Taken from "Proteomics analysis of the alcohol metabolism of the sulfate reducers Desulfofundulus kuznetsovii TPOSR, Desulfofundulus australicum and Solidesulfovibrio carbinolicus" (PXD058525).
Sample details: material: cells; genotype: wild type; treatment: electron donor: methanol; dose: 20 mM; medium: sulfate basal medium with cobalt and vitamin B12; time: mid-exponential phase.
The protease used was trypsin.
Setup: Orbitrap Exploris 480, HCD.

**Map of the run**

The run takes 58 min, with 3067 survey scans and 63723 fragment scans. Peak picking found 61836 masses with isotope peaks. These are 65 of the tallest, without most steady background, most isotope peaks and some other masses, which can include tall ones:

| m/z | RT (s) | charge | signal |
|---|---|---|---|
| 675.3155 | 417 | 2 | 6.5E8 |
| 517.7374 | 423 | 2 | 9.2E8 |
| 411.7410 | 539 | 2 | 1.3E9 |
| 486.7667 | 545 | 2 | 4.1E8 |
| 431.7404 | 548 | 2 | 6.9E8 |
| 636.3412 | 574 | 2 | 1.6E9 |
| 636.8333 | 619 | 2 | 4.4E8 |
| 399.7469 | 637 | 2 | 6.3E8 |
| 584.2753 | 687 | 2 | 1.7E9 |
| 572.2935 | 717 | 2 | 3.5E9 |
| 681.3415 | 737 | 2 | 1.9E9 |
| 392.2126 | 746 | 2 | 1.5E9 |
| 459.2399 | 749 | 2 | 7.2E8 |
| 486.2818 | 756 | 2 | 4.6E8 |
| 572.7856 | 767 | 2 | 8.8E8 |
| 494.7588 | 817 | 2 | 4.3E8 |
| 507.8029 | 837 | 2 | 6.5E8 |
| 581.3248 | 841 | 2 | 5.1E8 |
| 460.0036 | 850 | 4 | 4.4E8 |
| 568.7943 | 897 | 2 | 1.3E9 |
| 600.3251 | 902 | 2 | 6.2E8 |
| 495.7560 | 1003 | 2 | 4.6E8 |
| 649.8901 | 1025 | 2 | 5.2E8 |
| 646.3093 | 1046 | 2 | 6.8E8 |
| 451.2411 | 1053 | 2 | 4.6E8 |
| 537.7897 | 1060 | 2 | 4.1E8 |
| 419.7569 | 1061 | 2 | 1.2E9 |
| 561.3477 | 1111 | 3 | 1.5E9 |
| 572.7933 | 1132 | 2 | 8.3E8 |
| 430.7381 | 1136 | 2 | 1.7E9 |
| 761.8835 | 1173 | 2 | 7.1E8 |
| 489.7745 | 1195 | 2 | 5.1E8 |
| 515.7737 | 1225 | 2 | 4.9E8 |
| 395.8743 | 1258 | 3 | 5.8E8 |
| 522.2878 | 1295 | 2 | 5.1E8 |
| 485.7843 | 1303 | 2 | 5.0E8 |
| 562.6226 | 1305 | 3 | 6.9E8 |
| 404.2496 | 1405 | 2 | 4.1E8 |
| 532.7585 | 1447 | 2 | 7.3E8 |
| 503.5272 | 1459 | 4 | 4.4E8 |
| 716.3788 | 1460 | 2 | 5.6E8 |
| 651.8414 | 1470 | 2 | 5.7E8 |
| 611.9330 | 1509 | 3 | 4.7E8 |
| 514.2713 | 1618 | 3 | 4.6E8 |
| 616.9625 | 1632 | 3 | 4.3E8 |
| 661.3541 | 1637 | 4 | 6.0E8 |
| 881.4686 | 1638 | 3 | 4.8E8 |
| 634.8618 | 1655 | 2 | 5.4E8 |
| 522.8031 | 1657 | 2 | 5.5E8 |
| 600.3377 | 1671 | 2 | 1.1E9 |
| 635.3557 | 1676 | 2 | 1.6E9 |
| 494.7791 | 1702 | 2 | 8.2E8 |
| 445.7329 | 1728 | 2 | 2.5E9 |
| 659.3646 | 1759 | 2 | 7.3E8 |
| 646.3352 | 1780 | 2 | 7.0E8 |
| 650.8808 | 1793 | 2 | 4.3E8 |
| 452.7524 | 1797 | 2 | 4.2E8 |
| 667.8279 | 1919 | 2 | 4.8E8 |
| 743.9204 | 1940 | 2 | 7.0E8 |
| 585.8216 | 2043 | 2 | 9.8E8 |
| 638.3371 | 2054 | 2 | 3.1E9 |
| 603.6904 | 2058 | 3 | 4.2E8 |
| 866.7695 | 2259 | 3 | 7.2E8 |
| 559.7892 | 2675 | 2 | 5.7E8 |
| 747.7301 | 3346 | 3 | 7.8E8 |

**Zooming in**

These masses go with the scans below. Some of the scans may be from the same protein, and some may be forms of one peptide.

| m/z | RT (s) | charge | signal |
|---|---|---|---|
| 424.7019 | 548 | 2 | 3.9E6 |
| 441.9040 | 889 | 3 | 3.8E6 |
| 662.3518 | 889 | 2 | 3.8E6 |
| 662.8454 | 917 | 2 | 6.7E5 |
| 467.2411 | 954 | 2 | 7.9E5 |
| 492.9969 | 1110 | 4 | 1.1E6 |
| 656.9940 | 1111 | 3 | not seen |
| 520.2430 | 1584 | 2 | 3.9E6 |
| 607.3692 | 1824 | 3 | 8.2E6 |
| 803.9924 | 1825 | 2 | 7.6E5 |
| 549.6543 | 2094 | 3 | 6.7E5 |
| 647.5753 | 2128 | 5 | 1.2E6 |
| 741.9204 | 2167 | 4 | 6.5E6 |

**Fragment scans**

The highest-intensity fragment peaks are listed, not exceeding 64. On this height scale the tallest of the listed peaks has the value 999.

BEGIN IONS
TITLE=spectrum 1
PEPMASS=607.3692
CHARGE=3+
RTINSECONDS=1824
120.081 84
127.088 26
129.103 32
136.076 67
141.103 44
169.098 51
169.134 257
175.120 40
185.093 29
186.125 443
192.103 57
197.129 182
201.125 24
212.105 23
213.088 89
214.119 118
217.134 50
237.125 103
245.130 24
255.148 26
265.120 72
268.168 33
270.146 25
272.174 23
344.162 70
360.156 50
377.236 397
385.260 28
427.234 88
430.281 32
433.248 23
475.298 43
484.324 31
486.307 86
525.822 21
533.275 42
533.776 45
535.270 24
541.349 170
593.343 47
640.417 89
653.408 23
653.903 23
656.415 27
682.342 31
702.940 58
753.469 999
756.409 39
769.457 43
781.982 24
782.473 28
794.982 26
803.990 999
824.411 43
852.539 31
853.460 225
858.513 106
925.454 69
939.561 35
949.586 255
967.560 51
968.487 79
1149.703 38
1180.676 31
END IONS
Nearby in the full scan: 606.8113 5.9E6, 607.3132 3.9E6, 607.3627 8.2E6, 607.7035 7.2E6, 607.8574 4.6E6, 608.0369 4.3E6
Peptide: NVTTVRPIGIEVGVLPR (almost certain)
Source protein: Polyribonucleotide nucleotidyltransferase (pnp, A0A4V0YQN0, Solidesulfovibrio carbinolicus)
Assigned peaks: 803.990 [y15²⁺]; 753.469 [y14²⁺]; 186.125 [a2]; 541.349 [y5]; 214.119 [b2]; 640.417 [y6]; 702.940 [y13²⁺]; 769.457 [y7]; 175.120 [y1]; 1149.703 [y11]; 939.561 [y9]; 268.168 [internal PIG]; 1180.676 [b11]; 484.324 [y4]; 385.260 [y3]; 255.148 [y2-NH3]; 794.982 [y15-H2O²⁺]; 201.125 [internal VT]; 272.174 [y2]; 653.408 [y12²⁺]
Probably mixed in: FPDPYYIAAR, charge 2, m/z 606.81; its peaks: 245.130 [b2]; 360.156 [b3]; 430.281 [y4]; 593.343 [y5]; 756.409 [y6]; 853.460 [y7]; 968.487 [y8]

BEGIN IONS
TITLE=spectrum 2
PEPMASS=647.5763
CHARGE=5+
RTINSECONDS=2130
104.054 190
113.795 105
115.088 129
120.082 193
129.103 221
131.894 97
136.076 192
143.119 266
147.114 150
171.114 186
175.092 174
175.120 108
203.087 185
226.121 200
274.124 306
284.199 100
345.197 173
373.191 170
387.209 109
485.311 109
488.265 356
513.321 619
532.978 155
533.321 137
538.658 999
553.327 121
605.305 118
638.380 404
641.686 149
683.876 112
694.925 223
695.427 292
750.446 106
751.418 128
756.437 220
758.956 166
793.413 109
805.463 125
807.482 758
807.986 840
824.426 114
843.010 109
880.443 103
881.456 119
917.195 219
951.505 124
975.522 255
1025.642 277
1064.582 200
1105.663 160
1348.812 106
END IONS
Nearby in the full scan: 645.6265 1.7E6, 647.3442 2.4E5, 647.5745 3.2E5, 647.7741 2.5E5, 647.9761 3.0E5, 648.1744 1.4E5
Peptide: MAAVLAEPRPELSALAPQLAVVHINPEKIR (highly likely)
Source protein: Polyribonucleotide nucleotidyltransferase (pnp, A0A4V0YQN0, Solidesulfovibrio carbinolicus)
Assigned peaks: 538.658 [y14³⁺]; 807.986 [y14²⁺ iso1]; 807.482 [y14²⁺]; 638.380 [y11²⁺]; 274.124 [b3]; 695.427 [y12²⁺ iso1]; 694.925 [y12²⁺]; 756.437 [y6]; 104.054 [imm M]; 203.087 [b2]; 175.092 [a2]; 345.197 [a4]; 373.191 [b4]; 758.956 [y13²⁺]; 1105.663 [y9]; 553.327 [y9²⁺]; 843.010 [y15²⁺]; 175.120 [y1]; 750.446 [y13-NH3²⁺]; 284.199 [internal AVL]

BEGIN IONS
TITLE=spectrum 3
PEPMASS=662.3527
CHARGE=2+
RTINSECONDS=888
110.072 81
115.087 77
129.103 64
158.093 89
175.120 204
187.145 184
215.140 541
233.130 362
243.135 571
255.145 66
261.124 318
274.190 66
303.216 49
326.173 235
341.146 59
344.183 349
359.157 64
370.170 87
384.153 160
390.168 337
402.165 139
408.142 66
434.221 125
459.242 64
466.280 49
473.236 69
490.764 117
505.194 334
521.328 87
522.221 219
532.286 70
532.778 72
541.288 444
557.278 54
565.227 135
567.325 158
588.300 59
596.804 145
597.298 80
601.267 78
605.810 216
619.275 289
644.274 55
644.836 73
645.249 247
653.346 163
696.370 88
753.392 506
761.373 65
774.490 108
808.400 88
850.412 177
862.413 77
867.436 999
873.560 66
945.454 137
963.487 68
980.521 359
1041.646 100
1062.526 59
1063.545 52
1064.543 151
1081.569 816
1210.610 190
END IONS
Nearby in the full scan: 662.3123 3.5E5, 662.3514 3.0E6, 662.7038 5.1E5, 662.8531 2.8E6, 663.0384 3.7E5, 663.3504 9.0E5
Peptide: IETLNGETYKR (almost certain)
Source protein: Polyribonucleotide nucleotidyltransferase (pnp, A0A4V0YQN0, Solidesulfovibrio carbinolicus)
Assigned peaks: 867.436 [y7]; 1081.569 [y9]; 243.135 [b2]; 215.140 [a2]; 753.392 [y6]; 541.288 [y9²⁺]; 980.521 [y8]; 344.183 [b3]; 326.173 [b3-H2O]; 605.810 [y10²⁺]; 175.120 [y1]; 1210.610 [y10]; 850.412 [y7-NH3]; 653.346 [prec-H2O²⁺]; 567.325 [y4]; 1064.543 [y9-NH3]; 596.804 [y10-H2O²⁺]; 402.165 [internal NGET]; 434.221 [y7²⁺]; 490.764 [y8²⁺]; 158.093 [y1-NH3]; 696.370 [y5]; 597.298 [y10-NH3²⁺]; 532.778 [y9-NH3²⁺]; 532.286 [y9-H2O²⁺]; 963.487 [y8-NH3]; 466.280 [y3]; 303.216 [y2]

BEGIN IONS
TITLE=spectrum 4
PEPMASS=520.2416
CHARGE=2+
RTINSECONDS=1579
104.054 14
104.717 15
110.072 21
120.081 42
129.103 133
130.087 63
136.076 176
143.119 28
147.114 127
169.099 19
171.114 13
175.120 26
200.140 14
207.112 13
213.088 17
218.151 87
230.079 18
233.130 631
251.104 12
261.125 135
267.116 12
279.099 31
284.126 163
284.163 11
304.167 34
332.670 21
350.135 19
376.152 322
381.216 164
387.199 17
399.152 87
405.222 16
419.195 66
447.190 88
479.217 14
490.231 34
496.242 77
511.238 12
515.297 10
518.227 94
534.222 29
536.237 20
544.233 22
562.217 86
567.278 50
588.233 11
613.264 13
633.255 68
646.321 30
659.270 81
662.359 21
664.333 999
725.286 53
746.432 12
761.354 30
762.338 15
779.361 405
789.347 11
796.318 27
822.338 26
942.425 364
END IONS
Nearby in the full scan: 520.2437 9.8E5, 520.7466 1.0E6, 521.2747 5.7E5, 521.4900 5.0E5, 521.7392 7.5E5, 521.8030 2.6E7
Peptide: PYDPADYAK (almost certain)
Source protein: Polyribonucleotide nucleotidyltransferase (pnp, A0A4V0YQN0, Solidesulfovibrio carbinolicus)
Assigned peaks: 664.333 [y6]; 233.130 [a2]; 779.361 [y7]; 942.425 [y8]; 376.152 [b3]; 136.076 [imm Y]; 381.216 [y3]; 284.126 [internal DPA]; 261.125 [b2]; 129.103 [y1-H2O]; 147.114 [y1]; 518.227 [internal PADYA]; 447.190 [internal YDPA]; 399.152 [internal DPAD]; 218.151 [y2]; 659.270 [b6]; 496.242 [y4]; 130.087 [y1-NH3]; 567.278 [y5]; 279.099 [internal YD]; 761.354 [y7-H2O]; 646.321 [y6-H2O]; 822.338 [b7]; 332.670 [y6²⁺]; 169.099 [internal PA]; 350.135 [internal ADY]; 213.088 [internal DP]; 762.338 [y7-NH3]; 479.217 [y4-NH3]; 200.140 [y2-H2O]; 511.238 [prec-H2O²⁺]; 251.104 [internal YD-CO]

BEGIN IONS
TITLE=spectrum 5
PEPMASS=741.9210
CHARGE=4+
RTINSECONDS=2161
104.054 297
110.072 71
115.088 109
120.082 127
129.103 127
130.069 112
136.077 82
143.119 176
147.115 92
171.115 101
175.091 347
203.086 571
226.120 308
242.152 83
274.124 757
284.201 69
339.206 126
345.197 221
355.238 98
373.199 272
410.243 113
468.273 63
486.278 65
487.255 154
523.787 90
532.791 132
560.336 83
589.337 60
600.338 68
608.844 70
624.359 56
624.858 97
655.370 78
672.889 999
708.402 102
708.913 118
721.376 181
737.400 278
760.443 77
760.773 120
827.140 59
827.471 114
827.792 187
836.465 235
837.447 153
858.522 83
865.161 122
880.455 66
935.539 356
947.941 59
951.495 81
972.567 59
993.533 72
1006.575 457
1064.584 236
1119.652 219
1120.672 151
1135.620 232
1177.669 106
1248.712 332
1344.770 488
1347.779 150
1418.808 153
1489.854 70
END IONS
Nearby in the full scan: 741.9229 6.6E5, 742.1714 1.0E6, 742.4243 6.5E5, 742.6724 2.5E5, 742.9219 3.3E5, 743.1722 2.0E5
Compared with scan 2, this peptide measures about 269.19 Da lighter. Recurring here: scan 2's b2, b3 and b4. Shifted by that mass, divided by the ion's charge: scan 2's y6 to 487.255 (y4 here), y9 to 836.465 (y7 here), y12²⁺ to 560.336 (y10²⁺ here), y13²⁺ to 624.359 (y11²⁺ here), y14²⁺ to 672.889 (y12²⁺ here).
Peptide: MAAVLAEPRPELSALAPQLAVVHINPEK (almost certain)
Source protein: Polyribonucleotide nucleotidyltransferase (pnp, A0A4V0YQN0, Solidesulfovibrio carbinolicus)
Assigned peaks: 672.889 [y12²⁺]; 274.124 [b3]; 203.086 [b2]; 1344.770 [y12]; 1006.575 [y9]; 935.539 [y8]; 175.091 [a2]; 226.120 [internal PQ]; 104.054 [imm M]; 737.400 [y6]; 373.199 [b4]; 836.465 [y7]; 345.197 [a4]; 1119.652 [y10]; 143.119 [internal AV-CO]; 487.255 [y4]; 129.103 [y1-H2O]; 339.206 [internal PQL]; 760.773 [y21³⁺ iso1]; 827.471 [y23³⁺ iso1]; 410.243 [internal LAPQ]; 130.069 [y2-NH3²⁺]; 708.402 [y13²⁺]; 171.115 [internal AV]; 355.238 [internal AAVL]; 147.115 [y1]; 242.152 [internal QL]; 560.336 [y10²⁺]; 760.443 [y21³⁺]; 110.072 [imm H]; 284.201 [internal AVL]; 600.338 [y5]; 486.278 [b5]; 468.273 [y8²⁺]; 827.140 [y23³⁺]; 624.359 [y11²⁺]

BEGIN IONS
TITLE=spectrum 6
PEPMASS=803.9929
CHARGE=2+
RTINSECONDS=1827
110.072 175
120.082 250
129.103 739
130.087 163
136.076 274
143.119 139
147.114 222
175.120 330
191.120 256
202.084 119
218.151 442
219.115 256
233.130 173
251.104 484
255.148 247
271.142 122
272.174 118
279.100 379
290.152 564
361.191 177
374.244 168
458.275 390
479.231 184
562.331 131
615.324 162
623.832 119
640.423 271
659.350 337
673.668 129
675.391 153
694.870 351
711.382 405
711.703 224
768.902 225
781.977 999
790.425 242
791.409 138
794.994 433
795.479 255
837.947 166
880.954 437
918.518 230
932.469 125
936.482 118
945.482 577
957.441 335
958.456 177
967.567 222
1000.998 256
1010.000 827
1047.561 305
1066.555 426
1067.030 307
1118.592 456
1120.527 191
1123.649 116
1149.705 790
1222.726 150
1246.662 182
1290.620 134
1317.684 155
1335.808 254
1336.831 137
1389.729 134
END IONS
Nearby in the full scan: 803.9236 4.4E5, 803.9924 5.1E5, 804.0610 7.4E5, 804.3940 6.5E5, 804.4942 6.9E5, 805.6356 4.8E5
Compared with scan 1, this peptide measures about 213.11 Da lighter. The peaks in common include scan 1's y1, y2, y6 and y11. Moved by the same mass: scan 1's b11 to 967.567 (b9 here).
Peptide: TTVRPIGIEVGVLPR (highly likely)
Source protein: Polyribonucleotide nucleotidyltransferase (pnp, A0A4V0YQN0, Solidesulfovibrio carbinolicus)
Assigned peaks: 1149.705 [y11]; 458.275 [b4]; 175.120 [y1]; 640.423 [y6]; 795.479 [prec-NH3²⁺]; 1335.808 [b13]; 255.148 [y2-NH3]; 967.567 [b9]; 1222.726 [b12]; 562.331 [b11²⁺]; 272.174 [y2]; 1123.649 [b11]

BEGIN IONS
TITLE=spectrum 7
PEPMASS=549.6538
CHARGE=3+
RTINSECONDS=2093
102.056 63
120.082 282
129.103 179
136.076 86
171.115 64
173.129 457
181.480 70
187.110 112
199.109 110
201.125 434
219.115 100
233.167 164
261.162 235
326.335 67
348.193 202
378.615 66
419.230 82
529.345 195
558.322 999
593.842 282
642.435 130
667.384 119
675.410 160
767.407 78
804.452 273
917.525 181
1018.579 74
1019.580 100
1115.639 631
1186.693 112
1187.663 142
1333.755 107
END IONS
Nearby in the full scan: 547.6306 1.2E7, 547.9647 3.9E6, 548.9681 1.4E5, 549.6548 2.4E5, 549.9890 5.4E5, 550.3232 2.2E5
Peptide: ISIFAPTLESLEKAK (almost certain)
Source protein: Polyribonucleotide nucleotidyltransferase (pnp, A0A4V0YQN0, Solidesulfovibrio carbinolicus)
Assigned peaks: 558.322 [y10²⁺]; 1115.639 [y10]; 173.129 [a2]; 201.125 [b2]; 593.842 [y11²⁺]; 120.082 [imm F]; 804.452 [y7]; 261.162 [internal IF]; 348.193 [internal SIF]; 917.525 [y8]; 129.103 [y1-H2O]; 233.167 [internal IF-CO]; 675.410 [y6]; 667.384 [y12²⁺]; 1186.693 [y11]; 199.109 [internal PT]; 1333.755 [y12]; 219.115 [internal FA]; 419.230 [internal SIFA]; 1018.579 [y9]; 171.115 [internal PT-CO]; 102.056 [imm E]

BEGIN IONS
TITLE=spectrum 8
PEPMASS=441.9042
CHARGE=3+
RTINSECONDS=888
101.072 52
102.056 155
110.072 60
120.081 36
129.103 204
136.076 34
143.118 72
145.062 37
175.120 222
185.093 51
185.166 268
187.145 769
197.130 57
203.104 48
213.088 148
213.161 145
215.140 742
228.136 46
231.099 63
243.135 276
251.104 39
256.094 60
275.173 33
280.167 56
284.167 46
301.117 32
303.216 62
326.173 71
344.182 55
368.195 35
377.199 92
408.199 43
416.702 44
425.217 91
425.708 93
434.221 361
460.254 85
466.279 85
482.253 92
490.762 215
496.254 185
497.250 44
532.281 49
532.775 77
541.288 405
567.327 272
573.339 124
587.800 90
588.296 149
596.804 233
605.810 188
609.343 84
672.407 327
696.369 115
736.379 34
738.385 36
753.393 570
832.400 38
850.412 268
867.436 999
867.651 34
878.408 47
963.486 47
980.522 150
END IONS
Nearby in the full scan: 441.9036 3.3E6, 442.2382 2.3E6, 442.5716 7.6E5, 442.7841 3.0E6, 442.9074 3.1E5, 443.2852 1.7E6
The same neutral mass as scan 3, in a different charge state and at about the same time. The peaks in common include scan 3's y5, y6, y7, y7²⁺, y8, y8²⁺, y9²⁺ and y10²⁺.
Peptide: IETLNGETYKR (almost certain)
Source protein: Polyribonucleotide nucleotidyltransferase (pnp, A0A4V0YQN0, Solidesulfovibrio carbinolicus)
Assigned peaks: 867.436 [y7]; 215.140 [a2]; 753.393 [y6]; 541.288 [y9²⁺]; 434.221 [y7²⁺]; 243.135 [b2]; 567.327 [y4]; 850.412 [y7-NH3]; 596.804 [y10-H2O²⁺]; 175.120 [y1]; 490.762 [y8²⁺]; 605.810 [y10²⁺]; 102.056 [imm E]; 980.522 [y8]; 213.088 [internal ET-H2O]; 696.369 [y5]; 425.708 [y7-NH3²⁺]; 377.199 [y6²⁺]; 482.253 [y8-NH3²⁺]; 425.217 [y7-H2O²⁺]; 466.279 [y3]; 532.775 [y9-NH3²⁺]; 326.173 [b3-H2O]; 231.099 [internal ET]; 303.216 [y2]; 344.182 [b3]; 532.281 [y9-H2O²⁺]; 203.104 [internal ET-CO]; 963.486 [y8-NH3]; 284.167 [y4²⁺]; 228.136 [internal LN]; 368.195 [y6-H2O²⁺]; 136.076 [imm Y]; 301.117 [internal NGE]

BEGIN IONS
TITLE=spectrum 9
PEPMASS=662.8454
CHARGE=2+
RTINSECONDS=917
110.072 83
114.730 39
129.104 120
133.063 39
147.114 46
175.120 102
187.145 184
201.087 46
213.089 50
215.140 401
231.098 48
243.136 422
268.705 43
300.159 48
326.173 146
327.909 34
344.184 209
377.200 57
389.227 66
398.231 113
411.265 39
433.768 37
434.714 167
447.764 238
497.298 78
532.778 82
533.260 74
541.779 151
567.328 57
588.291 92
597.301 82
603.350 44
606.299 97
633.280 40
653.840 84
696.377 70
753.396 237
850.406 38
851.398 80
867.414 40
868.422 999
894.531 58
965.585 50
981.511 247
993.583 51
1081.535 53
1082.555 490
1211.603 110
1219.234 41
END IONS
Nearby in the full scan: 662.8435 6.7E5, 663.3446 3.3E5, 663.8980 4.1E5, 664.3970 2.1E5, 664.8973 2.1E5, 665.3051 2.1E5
Compared with scan 3, the neutral mass is about 0.99 Da heavier. Recurring here: that scan's b2, b3, y1, y4, y5 and y6. Moved by the same mass, divided by the ion's charge: scan 3's y7 to 868.422, y7²⁺ to 434.714, y8 to 981.511, y9 to 1082.555, y9²⁺ to 541.779.
Peptide: IETLN[Deamidated]GETYKR (almost certain)
Source protein: Polyribonucleotide nucleotidyltransferase (pnp, A0A4V0YQN0, Solidesulfovibrio carbinolicus)
Assigned peaks: 868.422 [y7]; 1082.555 [y9]; 243.136 [b2]; 215.140 [a2]; 981.511 [y8]; 753.396 [y6]; 344.184 [b3]; 434.714 [y7²⁺]; 541.779 [y9²⁺]; 326.173 [b3-H2O]; 1211.603 [y10]; 175.120 [y1]; 606.299 [y10²⁺]; 653.840 [prec-H2O²⁺]; 597.301 [y10-H2O²⁺]; 532.778 [y9-H2O²⁺]; 851.398 [y7-NH3]; 696.377 [y5]; 567.328 [y4]; 377.200 [y6²⁺]; 213.089 [internal ET-H2O]; 231.098 [internal ET]; 850.406 [y7-H2O]

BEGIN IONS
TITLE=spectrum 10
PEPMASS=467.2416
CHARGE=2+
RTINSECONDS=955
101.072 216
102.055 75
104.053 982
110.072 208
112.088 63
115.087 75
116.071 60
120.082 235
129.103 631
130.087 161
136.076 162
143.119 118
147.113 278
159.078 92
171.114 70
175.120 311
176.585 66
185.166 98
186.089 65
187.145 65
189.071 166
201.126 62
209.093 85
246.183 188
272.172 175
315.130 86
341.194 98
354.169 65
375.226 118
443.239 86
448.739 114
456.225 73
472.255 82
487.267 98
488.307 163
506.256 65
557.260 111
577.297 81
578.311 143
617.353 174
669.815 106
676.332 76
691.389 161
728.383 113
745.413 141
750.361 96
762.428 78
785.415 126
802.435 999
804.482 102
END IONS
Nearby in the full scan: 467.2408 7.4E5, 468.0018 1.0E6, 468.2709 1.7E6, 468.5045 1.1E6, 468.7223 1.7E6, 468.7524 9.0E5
Peptide: MGQELEVK (almost certain)
Source protein: Polyribonucleotide nucleotidyltransferase (pnp, A0A4V0YQN0, Solidesulfovibrio carbinolicus)
Assigned peaks: 802.435 [y7]; 104.053 [imm M]; 129.103 [y1-H2O]; 147.113 [y1]; 101.072 [imm Q]; 246.183 [y2]; 617.353 [y5]; 189.071 [b2]; 488.307 [y4]; 130.087 [y1-NH3]; 745.413 [y6]; 785.415 [y7-NH3]; 375.226 [y3]; 728.383 [y6-NH3]; 315.130 [internal GQE]; 102.055 [imm E]; 186.089 [internal GQ]

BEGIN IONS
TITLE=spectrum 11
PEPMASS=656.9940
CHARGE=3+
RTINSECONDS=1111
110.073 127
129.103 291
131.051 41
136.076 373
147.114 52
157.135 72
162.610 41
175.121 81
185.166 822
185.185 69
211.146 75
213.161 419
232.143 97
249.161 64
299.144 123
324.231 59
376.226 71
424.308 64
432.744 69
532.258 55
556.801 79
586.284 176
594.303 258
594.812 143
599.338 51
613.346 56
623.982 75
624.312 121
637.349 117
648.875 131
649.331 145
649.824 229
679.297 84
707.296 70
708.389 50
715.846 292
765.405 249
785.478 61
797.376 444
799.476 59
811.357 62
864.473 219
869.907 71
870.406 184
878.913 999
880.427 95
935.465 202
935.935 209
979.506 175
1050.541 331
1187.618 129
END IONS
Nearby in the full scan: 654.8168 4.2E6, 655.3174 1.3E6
Peptide: VLYYDQHADVGANYKGR (almost certain)
Source protein: Polyribonucleotide nucleotidyltransferase (pnp, A0A4V0YQN0, Solidesulfovibrio carbinolicus)
Assigned peaks: 878.913 [y15²⁺]; 185.166 [a2]; 797.376 [y14²⁺]; 213.161 [b2]; 136.076 [imm Y]; 1050.541 [y10]; 715.846 [y13²⁺]; 594.303 [y11²⁺]; 765.405 [y7]; 649.824 [y12-NH3²⁺]; 864.473 [y8]; 935.465 [y16²⁺]; 870.406 [y15-NH3²⁺]; 979.506 [y9]; 649.331 [y12-H2O²⁺]; 1187.618 [y11]; 110.073 [imm H]; 637.349 [y5]; 232.143 [y2]; 175.121 [y1]; 376.226 [b3]; 869.907 [y15-H2O²⁺]; 432.744 [y8²⁺]; 708.389 [y6]

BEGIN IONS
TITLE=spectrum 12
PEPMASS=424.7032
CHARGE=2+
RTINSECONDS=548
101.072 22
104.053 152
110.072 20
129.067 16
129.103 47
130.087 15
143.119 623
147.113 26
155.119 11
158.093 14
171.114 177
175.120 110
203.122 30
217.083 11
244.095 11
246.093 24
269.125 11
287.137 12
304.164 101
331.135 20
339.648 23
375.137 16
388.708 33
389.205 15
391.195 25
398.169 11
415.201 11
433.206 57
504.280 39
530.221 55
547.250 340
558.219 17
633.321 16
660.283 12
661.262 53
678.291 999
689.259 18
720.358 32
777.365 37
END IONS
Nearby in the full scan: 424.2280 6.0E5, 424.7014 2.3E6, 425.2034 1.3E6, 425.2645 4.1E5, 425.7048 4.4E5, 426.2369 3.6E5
Peptide: AVMNEER (almost certain)
Source protein: Polyribonucleotide nucleotidyltransferase (pnp, A0A4V0YQN0, Solidesulfovibrio carbinolicus)
Assigned peaks: 678.291 [y5]; 143.119 [a2]; 547.250 [y4]; 171.114 [b2]; 104.053 [imm M]; 175.120 [y1]; 304.164 [y2]; 433.206 [y3]; 530.221 [y4-NH3]; 661.262 [y5-NH3]; 777.365 [y6]; 246.093 [internal MN]; 339.648 [y5²⁺]; 331.135 [y5-NH3²⁺]; 375.137 [internal MNE]; 158.093 [y1-NH3]; 287.137 [y2-NH3]; 660.283 [y5-H2O]; 244.095 [internal NE]; 415.201 [y3-H2O]

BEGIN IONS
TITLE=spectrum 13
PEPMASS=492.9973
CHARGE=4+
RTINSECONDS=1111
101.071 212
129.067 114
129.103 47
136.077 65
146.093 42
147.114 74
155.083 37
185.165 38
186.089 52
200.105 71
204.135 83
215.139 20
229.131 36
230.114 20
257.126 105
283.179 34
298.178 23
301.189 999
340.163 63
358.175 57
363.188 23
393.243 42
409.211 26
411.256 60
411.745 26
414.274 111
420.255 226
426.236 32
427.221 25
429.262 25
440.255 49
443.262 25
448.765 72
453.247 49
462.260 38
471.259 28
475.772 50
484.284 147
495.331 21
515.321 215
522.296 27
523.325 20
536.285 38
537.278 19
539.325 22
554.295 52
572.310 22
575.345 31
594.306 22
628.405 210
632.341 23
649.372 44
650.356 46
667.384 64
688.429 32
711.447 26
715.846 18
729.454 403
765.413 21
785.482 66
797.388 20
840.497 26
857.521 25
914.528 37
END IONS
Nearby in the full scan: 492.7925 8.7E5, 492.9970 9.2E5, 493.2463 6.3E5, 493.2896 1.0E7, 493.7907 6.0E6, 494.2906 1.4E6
Same neutral mass as scan 11, at another charge and at about the same time. The peaks in common include scan 11's y7, y11²⁺, y13²⁺ and y14²⁺.
Peptide: VLYYDQHADVGANYKGR (more likely than not)
Source protein: Polyribonucleotide nucleotidyltransferase (pnp, A0A4V0YQN0, Solidesulfovibrio carbinolicus), if the peptide is right
Assigned peaks: 101.071 [imm Q]; 136.077 [imm Y]; 185.165 [a2]; 594.306 [y11²⁺]; 765.413 [y7]; 797.388 [y14²⁺]; 715.846 [y13²⁺]
Probably mixed in: AGQTLTIPGK, charge 2, m/z 493.29; its peaks: 129.067 [b2]; 147.114 [y1]; 204.135 [y2]; 257.126 [b3]; 301.189 [y3]; 358.175 [b4]; 414.274 [y4]; 471.259 [b5]; 515.321 [y5]; 628.405 [y6]; 729.454 [y7]; 914.528 [y9]

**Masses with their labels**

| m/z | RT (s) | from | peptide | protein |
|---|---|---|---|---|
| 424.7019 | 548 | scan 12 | AVMNEER | pnp |
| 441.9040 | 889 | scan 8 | IETLNGETYKR | pnp |
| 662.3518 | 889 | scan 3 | IETLNGETYKR | pnp |
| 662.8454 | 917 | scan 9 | IETLN[Deamidated]GETYKR | pnp |
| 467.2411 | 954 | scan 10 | MGQELEVK | pnp |
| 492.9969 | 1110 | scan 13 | VLYYDQHADVGANYKGR (uncertain) | pnp, if the peptide is right |
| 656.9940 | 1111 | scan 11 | VLYYDQHADVGANYKGR | pnp |
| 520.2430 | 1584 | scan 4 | PYDPADYAK | pnp |
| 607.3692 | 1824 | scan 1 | NVTTVRPIGIEVGVLPR | pnp |
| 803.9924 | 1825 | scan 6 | TTVRPIGIEVGVLPR | pnp |
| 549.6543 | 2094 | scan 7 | ISIFAPTLESLEKAK | pnp |
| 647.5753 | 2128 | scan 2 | MAAVLAEPRPELSALAPQLAVVHINPEKIR | pnp |
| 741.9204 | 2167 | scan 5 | MAAVLAEPRPELSALAPQLAVVHINPEK | pnp |

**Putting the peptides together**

- Scans 1, 2, 3, 4, 5, 6, 7, 8, 9, 10, 11 and 12: 10 peptides of Polyribonucleotide nucleotidyltransferase (pnp, A0A4V0YQN0, Solidesulfovibrio carbinolicus). These scans cover residues 326-342, 371-381, 543-572, 601-615, 618-634, 674-681, 697-703 and 706-714 of its 749 residues. Scan 13 may belong here too.